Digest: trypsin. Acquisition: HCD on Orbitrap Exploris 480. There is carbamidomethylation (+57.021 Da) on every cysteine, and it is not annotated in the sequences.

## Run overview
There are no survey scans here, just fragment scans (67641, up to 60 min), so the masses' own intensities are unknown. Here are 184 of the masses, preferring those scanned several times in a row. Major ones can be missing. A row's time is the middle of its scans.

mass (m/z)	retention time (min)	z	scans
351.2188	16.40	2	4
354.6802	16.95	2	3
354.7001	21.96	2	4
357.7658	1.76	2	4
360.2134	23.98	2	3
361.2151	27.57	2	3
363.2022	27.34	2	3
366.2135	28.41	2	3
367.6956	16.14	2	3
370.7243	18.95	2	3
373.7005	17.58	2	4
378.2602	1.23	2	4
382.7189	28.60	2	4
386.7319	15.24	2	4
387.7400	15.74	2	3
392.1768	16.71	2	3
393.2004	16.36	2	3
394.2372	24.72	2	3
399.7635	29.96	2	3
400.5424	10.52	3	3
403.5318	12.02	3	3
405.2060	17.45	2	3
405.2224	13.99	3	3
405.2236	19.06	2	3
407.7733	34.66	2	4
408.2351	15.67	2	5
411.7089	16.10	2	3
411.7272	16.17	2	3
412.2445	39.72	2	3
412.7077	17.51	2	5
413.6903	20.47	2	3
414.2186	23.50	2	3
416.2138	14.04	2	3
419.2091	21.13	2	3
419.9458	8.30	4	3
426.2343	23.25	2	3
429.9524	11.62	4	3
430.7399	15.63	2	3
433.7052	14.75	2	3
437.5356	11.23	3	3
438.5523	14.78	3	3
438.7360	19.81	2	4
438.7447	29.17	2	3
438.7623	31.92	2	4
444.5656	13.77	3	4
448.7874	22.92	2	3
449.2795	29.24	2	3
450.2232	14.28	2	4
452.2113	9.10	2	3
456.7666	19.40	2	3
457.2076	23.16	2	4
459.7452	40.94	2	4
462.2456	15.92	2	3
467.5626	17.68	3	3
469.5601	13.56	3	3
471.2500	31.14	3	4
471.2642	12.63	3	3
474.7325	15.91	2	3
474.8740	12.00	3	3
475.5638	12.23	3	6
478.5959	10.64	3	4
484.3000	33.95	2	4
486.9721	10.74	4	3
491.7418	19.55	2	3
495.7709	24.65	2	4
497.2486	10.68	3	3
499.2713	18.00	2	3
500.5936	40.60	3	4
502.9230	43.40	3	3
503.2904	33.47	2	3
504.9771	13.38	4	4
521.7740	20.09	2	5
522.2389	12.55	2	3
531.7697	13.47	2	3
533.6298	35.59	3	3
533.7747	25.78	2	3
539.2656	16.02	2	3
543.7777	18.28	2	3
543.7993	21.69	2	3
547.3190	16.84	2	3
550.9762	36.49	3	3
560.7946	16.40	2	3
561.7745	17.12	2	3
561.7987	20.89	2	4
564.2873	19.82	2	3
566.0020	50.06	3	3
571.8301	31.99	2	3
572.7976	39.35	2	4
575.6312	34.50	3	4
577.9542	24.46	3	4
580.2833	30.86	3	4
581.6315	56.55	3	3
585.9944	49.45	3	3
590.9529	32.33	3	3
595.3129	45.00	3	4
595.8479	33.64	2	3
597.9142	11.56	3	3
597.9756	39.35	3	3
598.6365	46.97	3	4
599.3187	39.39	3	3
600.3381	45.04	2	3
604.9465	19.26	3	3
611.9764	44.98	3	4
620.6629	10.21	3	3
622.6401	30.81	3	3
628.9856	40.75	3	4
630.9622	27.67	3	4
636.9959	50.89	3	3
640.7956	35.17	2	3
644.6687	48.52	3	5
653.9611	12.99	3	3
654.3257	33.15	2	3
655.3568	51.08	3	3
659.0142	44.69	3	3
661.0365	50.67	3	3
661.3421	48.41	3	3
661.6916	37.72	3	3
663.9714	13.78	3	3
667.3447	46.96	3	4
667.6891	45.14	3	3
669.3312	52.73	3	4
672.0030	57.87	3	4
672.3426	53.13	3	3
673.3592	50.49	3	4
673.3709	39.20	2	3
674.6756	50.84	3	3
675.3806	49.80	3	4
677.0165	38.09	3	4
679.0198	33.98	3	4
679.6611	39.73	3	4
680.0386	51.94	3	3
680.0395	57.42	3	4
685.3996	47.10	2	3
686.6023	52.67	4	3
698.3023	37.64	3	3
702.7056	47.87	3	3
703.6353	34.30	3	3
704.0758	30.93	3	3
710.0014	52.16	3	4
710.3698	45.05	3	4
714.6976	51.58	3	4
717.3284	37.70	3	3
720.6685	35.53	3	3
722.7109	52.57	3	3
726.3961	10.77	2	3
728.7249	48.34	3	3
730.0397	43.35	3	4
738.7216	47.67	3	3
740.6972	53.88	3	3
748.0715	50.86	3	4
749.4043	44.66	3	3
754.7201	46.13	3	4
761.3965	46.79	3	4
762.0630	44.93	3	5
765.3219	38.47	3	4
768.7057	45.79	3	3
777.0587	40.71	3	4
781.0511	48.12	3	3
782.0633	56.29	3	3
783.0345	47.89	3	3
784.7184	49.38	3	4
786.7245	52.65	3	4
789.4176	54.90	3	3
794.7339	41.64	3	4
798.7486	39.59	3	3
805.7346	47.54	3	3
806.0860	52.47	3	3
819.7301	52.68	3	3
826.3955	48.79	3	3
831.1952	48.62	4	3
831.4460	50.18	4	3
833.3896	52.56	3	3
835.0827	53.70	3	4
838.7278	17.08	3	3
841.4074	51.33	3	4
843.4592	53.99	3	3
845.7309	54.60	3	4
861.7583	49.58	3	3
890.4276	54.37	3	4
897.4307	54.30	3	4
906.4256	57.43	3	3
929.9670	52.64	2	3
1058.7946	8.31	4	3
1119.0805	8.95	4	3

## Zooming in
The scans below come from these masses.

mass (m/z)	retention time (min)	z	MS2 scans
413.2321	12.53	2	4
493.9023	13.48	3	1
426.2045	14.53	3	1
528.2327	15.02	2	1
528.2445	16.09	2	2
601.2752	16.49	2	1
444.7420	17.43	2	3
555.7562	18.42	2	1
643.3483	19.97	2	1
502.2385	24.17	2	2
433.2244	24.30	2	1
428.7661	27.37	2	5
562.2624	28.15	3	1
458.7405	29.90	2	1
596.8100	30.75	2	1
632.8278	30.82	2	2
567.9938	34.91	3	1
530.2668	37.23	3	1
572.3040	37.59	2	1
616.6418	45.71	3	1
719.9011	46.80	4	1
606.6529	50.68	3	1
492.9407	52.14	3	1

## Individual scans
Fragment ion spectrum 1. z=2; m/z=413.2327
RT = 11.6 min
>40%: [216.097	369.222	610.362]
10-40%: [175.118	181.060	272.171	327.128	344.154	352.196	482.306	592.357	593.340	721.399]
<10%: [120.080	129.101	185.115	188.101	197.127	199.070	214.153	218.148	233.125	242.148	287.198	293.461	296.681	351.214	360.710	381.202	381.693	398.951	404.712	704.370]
Peaks accounted for: y1 = 175.118; y2 = 272.171; y3 = 369.222; y4 = 482.306; y5 = 610.362; b2 = 216.097; b3 = 344.154; y3-H2O = 351.214; y3-NH3 = 352.196; y5-NH3 = 593.340; y6-NH3 = 721.399; b2-NH3 = 199.070; b3-NH3 = 327.128; a2 = 188.101; precursor-NH3^2 = 404.712; int QL-CO = 214.153; int QL = 242.148
Candidate: SQQLPPR
Probability correct: 0.90

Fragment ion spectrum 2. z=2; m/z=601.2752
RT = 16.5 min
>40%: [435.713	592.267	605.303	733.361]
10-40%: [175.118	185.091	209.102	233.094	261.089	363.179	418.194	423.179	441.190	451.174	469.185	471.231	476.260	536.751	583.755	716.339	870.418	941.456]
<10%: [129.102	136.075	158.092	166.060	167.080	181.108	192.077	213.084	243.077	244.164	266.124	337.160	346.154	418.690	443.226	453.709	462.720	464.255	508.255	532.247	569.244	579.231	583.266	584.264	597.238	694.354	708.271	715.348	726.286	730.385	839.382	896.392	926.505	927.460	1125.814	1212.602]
Peaks accounted for: y1 = 175.118; y3 = 363.179; y4 = 476.260; y5 = 605.303; y6 = 733.361; y7 = 870.418; y7^2 = 435.713; y8 = 941.456; y8^2 = 471.231; y9^2 = 536.751; b2 = 261.089; b4 = 469.185; b5 = 597.238; b6 = 726.286; b8 = 896.392; y1-NH3 = 158.092; y3-NH3 = 346.154; y6-H2O = 715.348; y6-NH3 = 716.339; y8-NH3^2 = 462.720; b2-H2O = 243.077; b4-H2O = 451.174; b5-H2O = 579.231; b6-H2O = 708.271; a2 = 233.094; a4 = 441.190; a5 = 569.244; precursor-H2O^2 = 592.267; int AH-CO = 181.108; int AH = 209.102; int HQ = 266.124; int AHQ = 337.160
Candidate: EMAHQELGMR
Probability correct: 0.99

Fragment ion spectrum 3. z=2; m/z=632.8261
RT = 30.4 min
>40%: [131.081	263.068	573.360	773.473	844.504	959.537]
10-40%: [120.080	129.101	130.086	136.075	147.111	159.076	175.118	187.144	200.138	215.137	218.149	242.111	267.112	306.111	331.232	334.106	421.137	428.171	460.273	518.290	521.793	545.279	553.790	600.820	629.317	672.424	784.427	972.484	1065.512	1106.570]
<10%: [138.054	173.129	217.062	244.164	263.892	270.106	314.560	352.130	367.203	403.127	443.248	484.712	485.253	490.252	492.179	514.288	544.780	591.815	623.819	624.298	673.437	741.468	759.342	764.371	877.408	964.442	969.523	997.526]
Peaks accounted for: y1 = 147.111; y2 = 218.149; y3 = 331.232; y4 = 460.273; y5 = 573.360; y6 = 672.424; y7 = 773.473; y8 = 844.504; y9 = 959.537; y10 = 1106.570; y10^2 = 553.790; b2 = 159.076; b3 = 306.111; b4 = 421.137; b5 = 492.179; y1-H2O = 129.101; y1-NH3 = 130.086; y2-H2O = 200.138; y4-NH3 = 443.248; y10-CH4SO^2 = 521.793; y10-H2O^2 = 544.780; y10-NH3^2 = 545.279; b3-CH4SO = 242.111; b4-H2O = 403.127; a2 = 131.081; precursor-CH4SO^2 = 600.820; precursor-H2O^2 = 623.819; int M[Oxidation]D = 263.068; int AM[Oxidation]D = 334.106
Candidate: SAM[Oxidation]DATVLEIAK
Probability correct: 0.99

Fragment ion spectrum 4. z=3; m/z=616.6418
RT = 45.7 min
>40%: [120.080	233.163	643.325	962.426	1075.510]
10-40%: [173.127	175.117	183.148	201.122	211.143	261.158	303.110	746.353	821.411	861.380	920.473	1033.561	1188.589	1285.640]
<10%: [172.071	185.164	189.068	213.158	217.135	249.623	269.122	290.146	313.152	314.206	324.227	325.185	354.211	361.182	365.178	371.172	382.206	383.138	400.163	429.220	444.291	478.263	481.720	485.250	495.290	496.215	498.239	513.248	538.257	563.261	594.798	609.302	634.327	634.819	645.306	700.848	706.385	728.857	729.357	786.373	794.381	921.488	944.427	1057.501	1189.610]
Peaks accounted for: y1 = 175.117; y2 = 290.146; y3 = 361.182; y4 = 498.239; y4^2 = 249.623; y5 = 645.306; y6 = 746.353; y7 = 861.380; y8 = 962.426; y8^2 = 481.720; y9 = 1075.510; y9^2 = 538.257; y10 = 1188.589; y10^2 = 594.798; y11 = 1285.640; y11^2 = 643.325; y13^2 = 728.857; y14^2 = 794.381; b2 = 261.158; b5 = 563.261; y8-H2O = 944.427; y9-H2O = 1057.501; y11-H2O^2 = 634.327; y11-NH3^2 = 634.819; a2 = 233.163; int GN = 172.071; int PL-CO = 183.148; int MG = 189.068; int PL = 211.143; int GNP = 269.122; int MGN = 303.110; int PLL = 324.227; int NPL = 325.185; int GNPL = 382.206; int MGNP = 400.163; F immonium = 120.080
Candidate: FIMGNPLLTDTFHADR
Probability correct: 0.99

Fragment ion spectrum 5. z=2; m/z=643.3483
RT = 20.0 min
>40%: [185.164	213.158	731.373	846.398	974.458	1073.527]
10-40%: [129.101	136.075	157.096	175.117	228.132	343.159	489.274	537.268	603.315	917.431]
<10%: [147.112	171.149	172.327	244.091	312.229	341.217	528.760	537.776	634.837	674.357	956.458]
Peaks accounted for: y1 = 175.117; y4 = 489.274; y5 = 603.315; y6 = 674.357; y7 = 731.373; y8 = 846.398; y9 = 917.431; y10 = 974.458; y11 = 1073.527; y11^2 = 537.268; b2 = 213.158; b3 = 312.229; y10-H2O = 956.458; y11-NH3^2 = 528.760; a2 = 185.164; precursor-NH3^2 = 634.837; int VG-CO = 129.101; int VG = 157.096; int QV = 228.132; int GAD = 244.091; int VGAD = 343.159
Candidate: LVVGADGANSQVR
Probability correct: 0.99

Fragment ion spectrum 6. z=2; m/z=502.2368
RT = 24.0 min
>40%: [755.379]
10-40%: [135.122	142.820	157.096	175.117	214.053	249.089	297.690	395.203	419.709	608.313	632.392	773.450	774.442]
Peaks accounted for: y1 = 175.117; y3 = 395.203; y5 = 608.313; y6 = 755.379; b2 = 249.089; int VG = 157.096
Candidate: TM[Oxidation]FNVGYR
Probability correct: 0.85
Also possible: something else (prob. 0.15)

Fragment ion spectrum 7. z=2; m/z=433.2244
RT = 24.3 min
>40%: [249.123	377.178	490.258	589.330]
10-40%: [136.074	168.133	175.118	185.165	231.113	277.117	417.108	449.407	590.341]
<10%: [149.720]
Peaks accounted for: y1 = 175.118; y3 = 377.178; y4 = 490.258; y5 = 589.330; b2 = 277.117; a2 = 249.123
Candidate: EFVISDR
Probability correct: 0.70
Also possible: something else (prob. 0.30)

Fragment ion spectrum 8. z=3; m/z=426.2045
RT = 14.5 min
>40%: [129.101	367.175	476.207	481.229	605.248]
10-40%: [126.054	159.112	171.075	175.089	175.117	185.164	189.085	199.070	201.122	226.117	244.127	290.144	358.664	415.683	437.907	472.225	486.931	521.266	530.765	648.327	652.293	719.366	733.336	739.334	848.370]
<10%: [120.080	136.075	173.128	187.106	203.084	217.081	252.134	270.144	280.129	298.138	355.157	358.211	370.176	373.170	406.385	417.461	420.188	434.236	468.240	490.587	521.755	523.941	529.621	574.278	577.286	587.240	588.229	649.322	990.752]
Peaks accounted for: y1 = 175.117; y2 = 290.144; y4 = 476.207; y5 = 605.248; y6 = 733.336; y6^2 = 367.175; y7 = 848.370; y8^2 = 481.229; y9^2 = 530.765; y10^2 = 574.278; b2 = 217.081; y5-H2O = 587.240; y5-NH3 = 588.229; y6-NH3^2 = 358.664; y7-H2O^2 = 415.683; y8-H2O^2 = 472.225; y9-H2O^2 = 521.755; b2-H2O = 199.070; b3-H2O = 298.138; a2 = 189.085; int SV-CO = 159.112; int SV = 187.106; int DK = 244.127; int DKE-H2O = 355.157; int DKE = 373.170
Candidate: ESVLDKEGEDR
Probability correct: 0.99

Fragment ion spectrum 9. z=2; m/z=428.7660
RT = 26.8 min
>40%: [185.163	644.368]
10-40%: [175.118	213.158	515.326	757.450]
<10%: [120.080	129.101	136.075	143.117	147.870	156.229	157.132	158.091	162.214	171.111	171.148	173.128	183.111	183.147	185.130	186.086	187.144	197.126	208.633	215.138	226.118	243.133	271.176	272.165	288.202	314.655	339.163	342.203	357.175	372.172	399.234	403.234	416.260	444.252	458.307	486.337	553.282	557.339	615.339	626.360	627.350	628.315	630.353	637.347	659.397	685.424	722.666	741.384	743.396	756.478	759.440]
Peaks accounted for: y1 = 175.118; y2 = 288.202; y3 = 416.260; y4 = 515.326; y5 = 644.368; y6 = 757.450; b2 = 213.158; b3 = 342.203; y1-NH3 = 158.091; y2-NH3 = 271.176; y3-NH3 = 399.234; y5-H2O = 626.360; a2 = 185.163; int LE-CO = 215.138; int LE = 243.133; int EVQ-H2O = 339.163; int EVQ = 357.175
Candidate: VLEVQIR
Probability correct: 0.99

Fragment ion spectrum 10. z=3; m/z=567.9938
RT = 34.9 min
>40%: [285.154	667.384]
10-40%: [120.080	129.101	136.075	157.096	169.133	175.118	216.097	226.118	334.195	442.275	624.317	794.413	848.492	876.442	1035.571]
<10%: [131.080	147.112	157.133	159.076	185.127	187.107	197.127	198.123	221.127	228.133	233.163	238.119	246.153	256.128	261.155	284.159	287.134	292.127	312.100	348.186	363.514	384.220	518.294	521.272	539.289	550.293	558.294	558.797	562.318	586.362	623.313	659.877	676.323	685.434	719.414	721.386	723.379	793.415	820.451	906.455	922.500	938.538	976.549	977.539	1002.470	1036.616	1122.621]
Peaks accounted for: y1 = 175.118; y2 = 246.153; y4 = 442.275; y6^2 = 334.195; y9 = 938.538; y10^2 = 518.294; y11 = 1122.621; y13^2 = 659.877; b2 = 157.096; b3 = 285.154; b4 = 384.220; b7 = 667.384; b10 = 922.500; b11 = 1035.571; a2 = 129.101; precursor-NH3^3 = 562.318; int GT-CO = 131.080; int GT = 159.076; int VP-CO = 169.133; int VS = 187.107; int VP = 197.127; int PQ-CO = 198.123; int PQ = 226.118; int VQ = 228.133; int PGT-H2O = 238.119; int PGT = 256.128; int PVS = 284.159
Candidate: GVQVPVSPGTIPQPVAR
Probability correct: 0.99

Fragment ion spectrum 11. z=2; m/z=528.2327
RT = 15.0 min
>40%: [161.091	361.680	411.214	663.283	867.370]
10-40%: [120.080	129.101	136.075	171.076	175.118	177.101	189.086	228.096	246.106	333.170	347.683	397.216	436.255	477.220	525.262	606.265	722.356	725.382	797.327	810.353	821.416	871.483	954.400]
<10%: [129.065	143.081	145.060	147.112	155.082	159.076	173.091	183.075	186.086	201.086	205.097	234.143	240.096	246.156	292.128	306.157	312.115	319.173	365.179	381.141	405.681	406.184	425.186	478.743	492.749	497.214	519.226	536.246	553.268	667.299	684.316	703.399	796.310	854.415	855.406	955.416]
Peaks accounted for: y1 = 175.118; y2 = 246.156; y3 = 406.184; y4 = 477.220; y5 = 606.265; y6 = 663.283; y7 = 810.353; y7^2 = 405.681; y8 = 867.370; y9 = 954.400; b2 = 189.086; b3 = 246.106; y8-H2O^2 = 425.186; b2-H2O = 171.076; b3-H2O = 228.096; a2 = 161.091; precursor-H2O^2 = 519.226; int SG = 145.060; int EA-CO = 173.091; int GF-CO = 177.101; int EA-H2O = 183.075; int EA = 201.086; int GF = 205.097; int SGF = 292.128; F immonium = 120.080
Candidate: TSGFGEACAR
Probability correct: 0.99

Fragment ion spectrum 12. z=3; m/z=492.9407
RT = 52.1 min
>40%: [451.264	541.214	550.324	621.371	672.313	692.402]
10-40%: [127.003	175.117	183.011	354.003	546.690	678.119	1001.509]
Peaks accounted for: y1 = 175.117; y3 = 451.264; y4 = 550.324; y5 = 621.371; y6 = 692.402; b6 = 672.313; b5-H2O = 541.214
Candidate: LDQDSLIAAVLYR
Probability correct: 0.99

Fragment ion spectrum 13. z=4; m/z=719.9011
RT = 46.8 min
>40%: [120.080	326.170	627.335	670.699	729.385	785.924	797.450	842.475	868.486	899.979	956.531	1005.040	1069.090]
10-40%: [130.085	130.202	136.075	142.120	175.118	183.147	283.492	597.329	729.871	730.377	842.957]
Peaks accounted for: y1 = 175.118; y13^2 = 729.385; y14^2 = 785.924; y15^2 = 842.475; y16^2 = 899.979; y17^2 = 956.531; y18^2 = 1005.040; y20^2 = 1069.090; b7 = 797.450; b8 = 868.486; b11^2 = 597.329; int PID = 326.170
Candidate: RIEELVGAPIDIISTGPDRNETIVLR
Probability correct: 0.90

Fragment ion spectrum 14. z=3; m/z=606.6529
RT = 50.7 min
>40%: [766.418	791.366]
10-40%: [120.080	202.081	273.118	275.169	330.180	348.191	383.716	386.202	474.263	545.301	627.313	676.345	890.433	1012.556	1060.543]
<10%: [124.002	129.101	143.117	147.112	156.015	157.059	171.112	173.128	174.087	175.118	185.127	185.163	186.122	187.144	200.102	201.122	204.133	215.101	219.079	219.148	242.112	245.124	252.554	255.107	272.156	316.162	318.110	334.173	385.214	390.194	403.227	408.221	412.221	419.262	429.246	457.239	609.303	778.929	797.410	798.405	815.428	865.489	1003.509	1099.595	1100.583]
Peaks accounted for: y1 = 147.112; y2 = 204.133; y3 = 275.169; y4 = 403.227; y5 = 474.263; y6 = 545.301; y7 = 676.345; y8 = 791.366; y9 = 890.433; y10 = 1003.509; y11 = 1060.543; b2 = 202.081; b3 = 273.118; b4 = 386.202; b5 = 457.239; b9 = 815.428; y1-H2O = 129.101; y2-H2O = 186.122; y4-H2O = 385.214; b3-H2O = 255.107; b7-H2O = 627.313; b9-H2O = 797.410; b9-NH3 = 798.405; a2 = 174.087; a3 = 245.124; a5 = 429.246; int IG-CO = 143.117; int IG = 171.112; int AI = 185.127; int AQ = 200.102; int VD = 215.101; int DMA = 318.110
Candidate: NSAIASTIGLVDMAAQAGK
Probability correct: 0.99

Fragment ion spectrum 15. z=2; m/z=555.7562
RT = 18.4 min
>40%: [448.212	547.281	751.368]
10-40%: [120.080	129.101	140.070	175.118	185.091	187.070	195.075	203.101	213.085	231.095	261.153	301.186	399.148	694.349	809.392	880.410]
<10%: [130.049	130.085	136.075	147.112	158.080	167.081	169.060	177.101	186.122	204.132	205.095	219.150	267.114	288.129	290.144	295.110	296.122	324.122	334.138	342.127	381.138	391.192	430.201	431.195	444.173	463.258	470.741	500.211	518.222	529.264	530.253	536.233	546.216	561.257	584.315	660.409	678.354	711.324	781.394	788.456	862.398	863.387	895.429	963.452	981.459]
Peaks accounted for: y1 = 175.118; y2 = 290.144; y3 = 391.192; y4 = 448.212; y5 = 547.281; y6 = 694.349; y7 = 751.368; y8 = 880.410; y9 = 981.459; b2 = 231.095; y4-H2O = 430.201; y5-NH3 = 530.253; y8-H2O = 862.398; y8-NH3 = 863.387; y9-H2O = 963.452; b2-H2O = 213.085; b3-H2O = 342.127; b4-H2O = 399.148; b5-H2O = 546.216; a2 = 203.101; int EG-H2O = 169.060; int GF-CO = 177.101; int EG = 187.070; int GF = 205.095; int EGF = 334.138; F immonium = 120.080
Candidate: ETEGFVGTDR
Probability correct: 0.99

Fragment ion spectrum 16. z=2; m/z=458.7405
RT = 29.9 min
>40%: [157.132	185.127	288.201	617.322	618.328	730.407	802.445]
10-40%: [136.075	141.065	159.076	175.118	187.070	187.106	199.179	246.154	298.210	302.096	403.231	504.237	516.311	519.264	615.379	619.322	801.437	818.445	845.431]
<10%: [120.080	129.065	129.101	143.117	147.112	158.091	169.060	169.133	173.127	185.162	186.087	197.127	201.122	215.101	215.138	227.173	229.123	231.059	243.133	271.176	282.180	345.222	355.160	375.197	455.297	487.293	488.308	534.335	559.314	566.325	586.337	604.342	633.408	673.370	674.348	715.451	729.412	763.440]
Peaks accounted for: y1 = 175.118; y2 = 288.201; y3 = 403.231; y4 = 516.311; y5 = 615.379; y6 = 730.407; y7 = 845.431; b2 = 187.070; b3 = 302.096; y1-NH3 = 158.091; y2-NH3 = 271.176; b2-H2O = 169.060; a2 = 159.076
Candidate: ADDVLDLR
Probability correct: 0.99

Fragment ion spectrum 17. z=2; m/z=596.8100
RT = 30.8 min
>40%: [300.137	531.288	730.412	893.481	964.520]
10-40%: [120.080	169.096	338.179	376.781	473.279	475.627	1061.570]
Peaks accounted for: y5 = 473.279; y8 = 730.412; y9 = 893.481; y10 = 964.520; y11 = 1061.570; y11^2 = 531.288; b3 = 300.137; int PA = 169.096
Candidate: MPAYGSIVAAGR
Probability correct: 0.90

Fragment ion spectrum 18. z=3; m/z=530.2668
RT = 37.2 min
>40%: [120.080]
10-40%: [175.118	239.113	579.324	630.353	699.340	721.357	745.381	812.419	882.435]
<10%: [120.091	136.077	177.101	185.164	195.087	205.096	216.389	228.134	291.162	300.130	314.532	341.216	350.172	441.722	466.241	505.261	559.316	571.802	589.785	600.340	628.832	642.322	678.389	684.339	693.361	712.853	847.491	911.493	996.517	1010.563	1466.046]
Peaks accounted for: y1 = 175.118; y5 = 559.316; y6 = 630.353; y7 = 745.381; y8 = 882.435; y8^2 = 441.722; y10^2 = 571.802; y13^2 = 721.357; b2 = 205.096; y12-NH3^2 = 684.339; y13-NH3^2 = 712.853; a2 = 177.101; int AGV = 228.134; int GQN = 300.130; int AGVI = 341.216; F immonium = 120.080
Candidate: FGQNFLHDAGVIDR
Probability correct: 0.99

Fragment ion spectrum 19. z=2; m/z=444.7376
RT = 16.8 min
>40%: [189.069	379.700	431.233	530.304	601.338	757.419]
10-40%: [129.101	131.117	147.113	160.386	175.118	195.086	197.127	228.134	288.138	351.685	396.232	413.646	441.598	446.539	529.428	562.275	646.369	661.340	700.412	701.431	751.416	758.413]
Peaks accounted for: y1 = 175.118; y4 = 431.233; y5 = 530.304; y6 = 601.338; y7 = 700.412; y8 = 757.419; b2 = 189.069; b3 = 288.138; int GVA = 228.134
Candidate: MGVAVNAAR
Probability correct: 0.99

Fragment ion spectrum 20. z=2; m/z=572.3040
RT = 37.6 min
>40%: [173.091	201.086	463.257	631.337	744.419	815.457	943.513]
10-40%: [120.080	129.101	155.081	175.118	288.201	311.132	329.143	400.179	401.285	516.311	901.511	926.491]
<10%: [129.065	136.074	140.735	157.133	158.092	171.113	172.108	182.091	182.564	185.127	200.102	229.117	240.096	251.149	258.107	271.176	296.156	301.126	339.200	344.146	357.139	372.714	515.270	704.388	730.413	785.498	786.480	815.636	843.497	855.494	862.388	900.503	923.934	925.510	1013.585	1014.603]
Peaks accounted for: y1 = 175.118; y2 = 288.201; y3 = 401.285; y4 = 516.311; y5 = 631.337; y6 = 744.419; y6^2 = 372.714; y7 = 815.457; y8 = 943.513; b2 = 201.086; b3 = 329.143; b4 = 400.179; y1-NH3 = 158.092; y2-NH3 = 271.176; y8-H2O = 925.510; y8-NH3 = 926.491; y8-H2O^2 = 463.257; b3-H2O = 311.132; a2 = 173.091; int AL-CO = 157.133; int QA-CO = 172.108; int AL = 185.127; int QA = 200.102; int LD = 229.117; int EQ-H2O = 240.096; int EQ = 258.107; int LDD = 344.146
Candidate: AEQALDDLLR
Probability correct: 0.99

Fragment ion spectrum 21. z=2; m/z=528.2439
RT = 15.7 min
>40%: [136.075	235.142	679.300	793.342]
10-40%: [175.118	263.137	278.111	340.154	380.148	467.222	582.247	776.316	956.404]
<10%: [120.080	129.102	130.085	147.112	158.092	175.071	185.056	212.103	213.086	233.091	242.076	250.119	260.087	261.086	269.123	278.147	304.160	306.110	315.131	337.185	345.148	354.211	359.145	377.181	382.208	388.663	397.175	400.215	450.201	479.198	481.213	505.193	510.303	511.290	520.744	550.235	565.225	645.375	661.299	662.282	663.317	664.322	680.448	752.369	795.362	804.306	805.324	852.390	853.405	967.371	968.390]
Peaks accounted for: y1 = 175.118; y2 = 304.160; y3 = 467.222; y4 = 582.247; y5 = 679.300; y5^2 = 340.154; y6 = 793.342; y6^2 = 397.175; y7 = 956.404; b2 = 263.137; b3 = 377.181; y1-NH3 = 158.092; y4-NH3 = 565.225; y6-NH3 = 776.316; y6-NH3^2 = 388.663; a2 = 235.142; int NP = 212.103; int PD = 213.086; int YN-CO = 250.119; int YN = 278.111; int PDYE = 505.193; Y immonium = 136.075
Candidate: VYNPDYER
Probability correct: 0.99

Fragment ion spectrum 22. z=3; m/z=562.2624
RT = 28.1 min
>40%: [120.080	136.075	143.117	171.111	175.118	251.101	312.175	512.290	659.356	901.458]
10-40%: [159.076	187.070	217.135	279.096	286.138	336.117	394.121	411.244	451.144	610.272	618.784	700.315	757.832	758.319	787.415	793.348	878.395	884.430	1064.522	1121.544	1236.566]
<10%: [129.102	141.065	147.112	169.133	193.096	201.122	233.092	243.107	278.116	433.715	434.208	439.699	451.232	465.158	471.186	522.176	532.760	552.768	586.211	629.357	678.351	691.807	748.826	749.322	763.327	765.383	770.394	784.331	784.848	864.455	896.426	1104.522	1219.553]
Peaks accounted for: y1 = 175.118; y2 = 312.175; y3 = 411.244; y4 = 512.290; y5 = 659.356; y6 = 787.415; y7 = 901.458; y7^2 = 451.232; y8 = 1064.522; y8^2 = 532.760; y9 = 1121.544; y10 = 1236.566; y10^2 = 618.784; y11^2 = 700.315; y12^2 = 757.832; y13^2 = 793.348; b2 = 171.111; b3 = 286.138; y6-NH3 = 770.394; y7-NH3 = 884.430; y9-NH3 = 1104.522; y10-NH3^2 = 610.272; y11-NH3^2 = 691.807; y12-H2O^2 = 748.826; y12-NH3^2 = 749.322; a2 = 143.117; int AD-CO = 159.076; int AD = 187.070; int TV = 201.122; int NQ = 243.107; int DY-CO = 251.101; int DY = 279.096; int YDG = 336.117; int DYD = 394.121; int DYDG = 451.144; int ADYD = 465.158; F immonium = 120.080; Y immonium = 136.075
Candidate: VADYDGYNQFTVHR
Probability correct: 0.99

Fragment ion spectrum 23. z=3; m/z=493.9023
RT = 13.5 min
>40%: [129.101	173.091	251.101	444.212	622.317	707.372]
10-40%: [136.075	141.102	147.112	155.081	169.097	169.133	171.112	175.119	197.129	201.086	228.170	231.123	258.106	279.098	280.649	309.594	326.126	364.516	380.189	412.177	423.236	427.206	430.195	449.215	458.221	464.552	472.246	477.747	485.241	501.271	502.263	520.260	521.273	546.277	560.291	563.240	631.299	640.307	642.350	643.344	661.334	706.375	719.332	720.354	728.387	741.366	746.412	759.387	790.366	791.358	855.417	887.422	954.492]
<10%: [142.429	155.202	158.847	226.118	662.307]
Peaks accounted for: y1 = 175.119; y3 = 423.236; y4 = 560.291; y4^2 = 280.649; y5 = 661.334; y7 = 855.417; y8 = 954.492; y8^2 = 477.747; y9^2 = 546.277; y11^2 = 640.307; y11^3 = 427.206; b2 = 201.086; b3 = 258.106; y11-H2O^2 = 631.299; a2 = 173.091; int GMH = 326.126
Candidate: AEGMHVGHTHTFR
Probability correct: 0.99

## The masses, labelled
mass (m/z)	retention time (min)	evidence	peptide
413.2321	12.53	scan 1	SQQLPPR
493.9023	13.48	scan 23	AEGMHVGHTHTFR
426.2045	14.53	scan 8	ESVLDKEGEDR
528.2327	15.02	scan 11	TSGFGEACAR
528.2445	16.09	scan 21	VYNPDYER
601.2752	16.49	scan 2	EMAHQELGMR
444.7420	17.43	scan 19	MGVAVNAAR
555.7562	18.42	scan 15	ETEGFVGTDR
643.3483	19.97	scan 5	LVVGADGANSQVR
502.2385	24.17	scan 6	TM[Oxidation]FNVGYR
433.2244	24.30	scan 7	EFVISDR (uncertain)
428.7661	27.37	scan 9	VLEVQIR
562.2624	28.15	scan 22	VADYDGYNQFTVHR
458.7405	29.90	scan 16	ADDVLDLR
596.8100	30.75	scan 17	MPAYGSIVAAGR
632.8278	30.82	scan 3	SAM[Oxidation]DATVLEIAK
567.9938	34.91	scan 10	GVQVPVSPGTIPQPVAR
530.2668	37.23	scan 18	FGQNFLHDAGVIDR
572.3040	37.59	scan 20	AEQALDDLLR
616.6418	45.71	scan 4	FIMGNPLLTDTFHADR
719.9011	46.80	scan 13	RIEELVGAPIDIISTGPDRNETIVLR
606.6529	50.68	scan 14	NSAIASTIGLVDMAAQAGK
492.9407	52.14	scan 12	LDQDSLIAAVLYR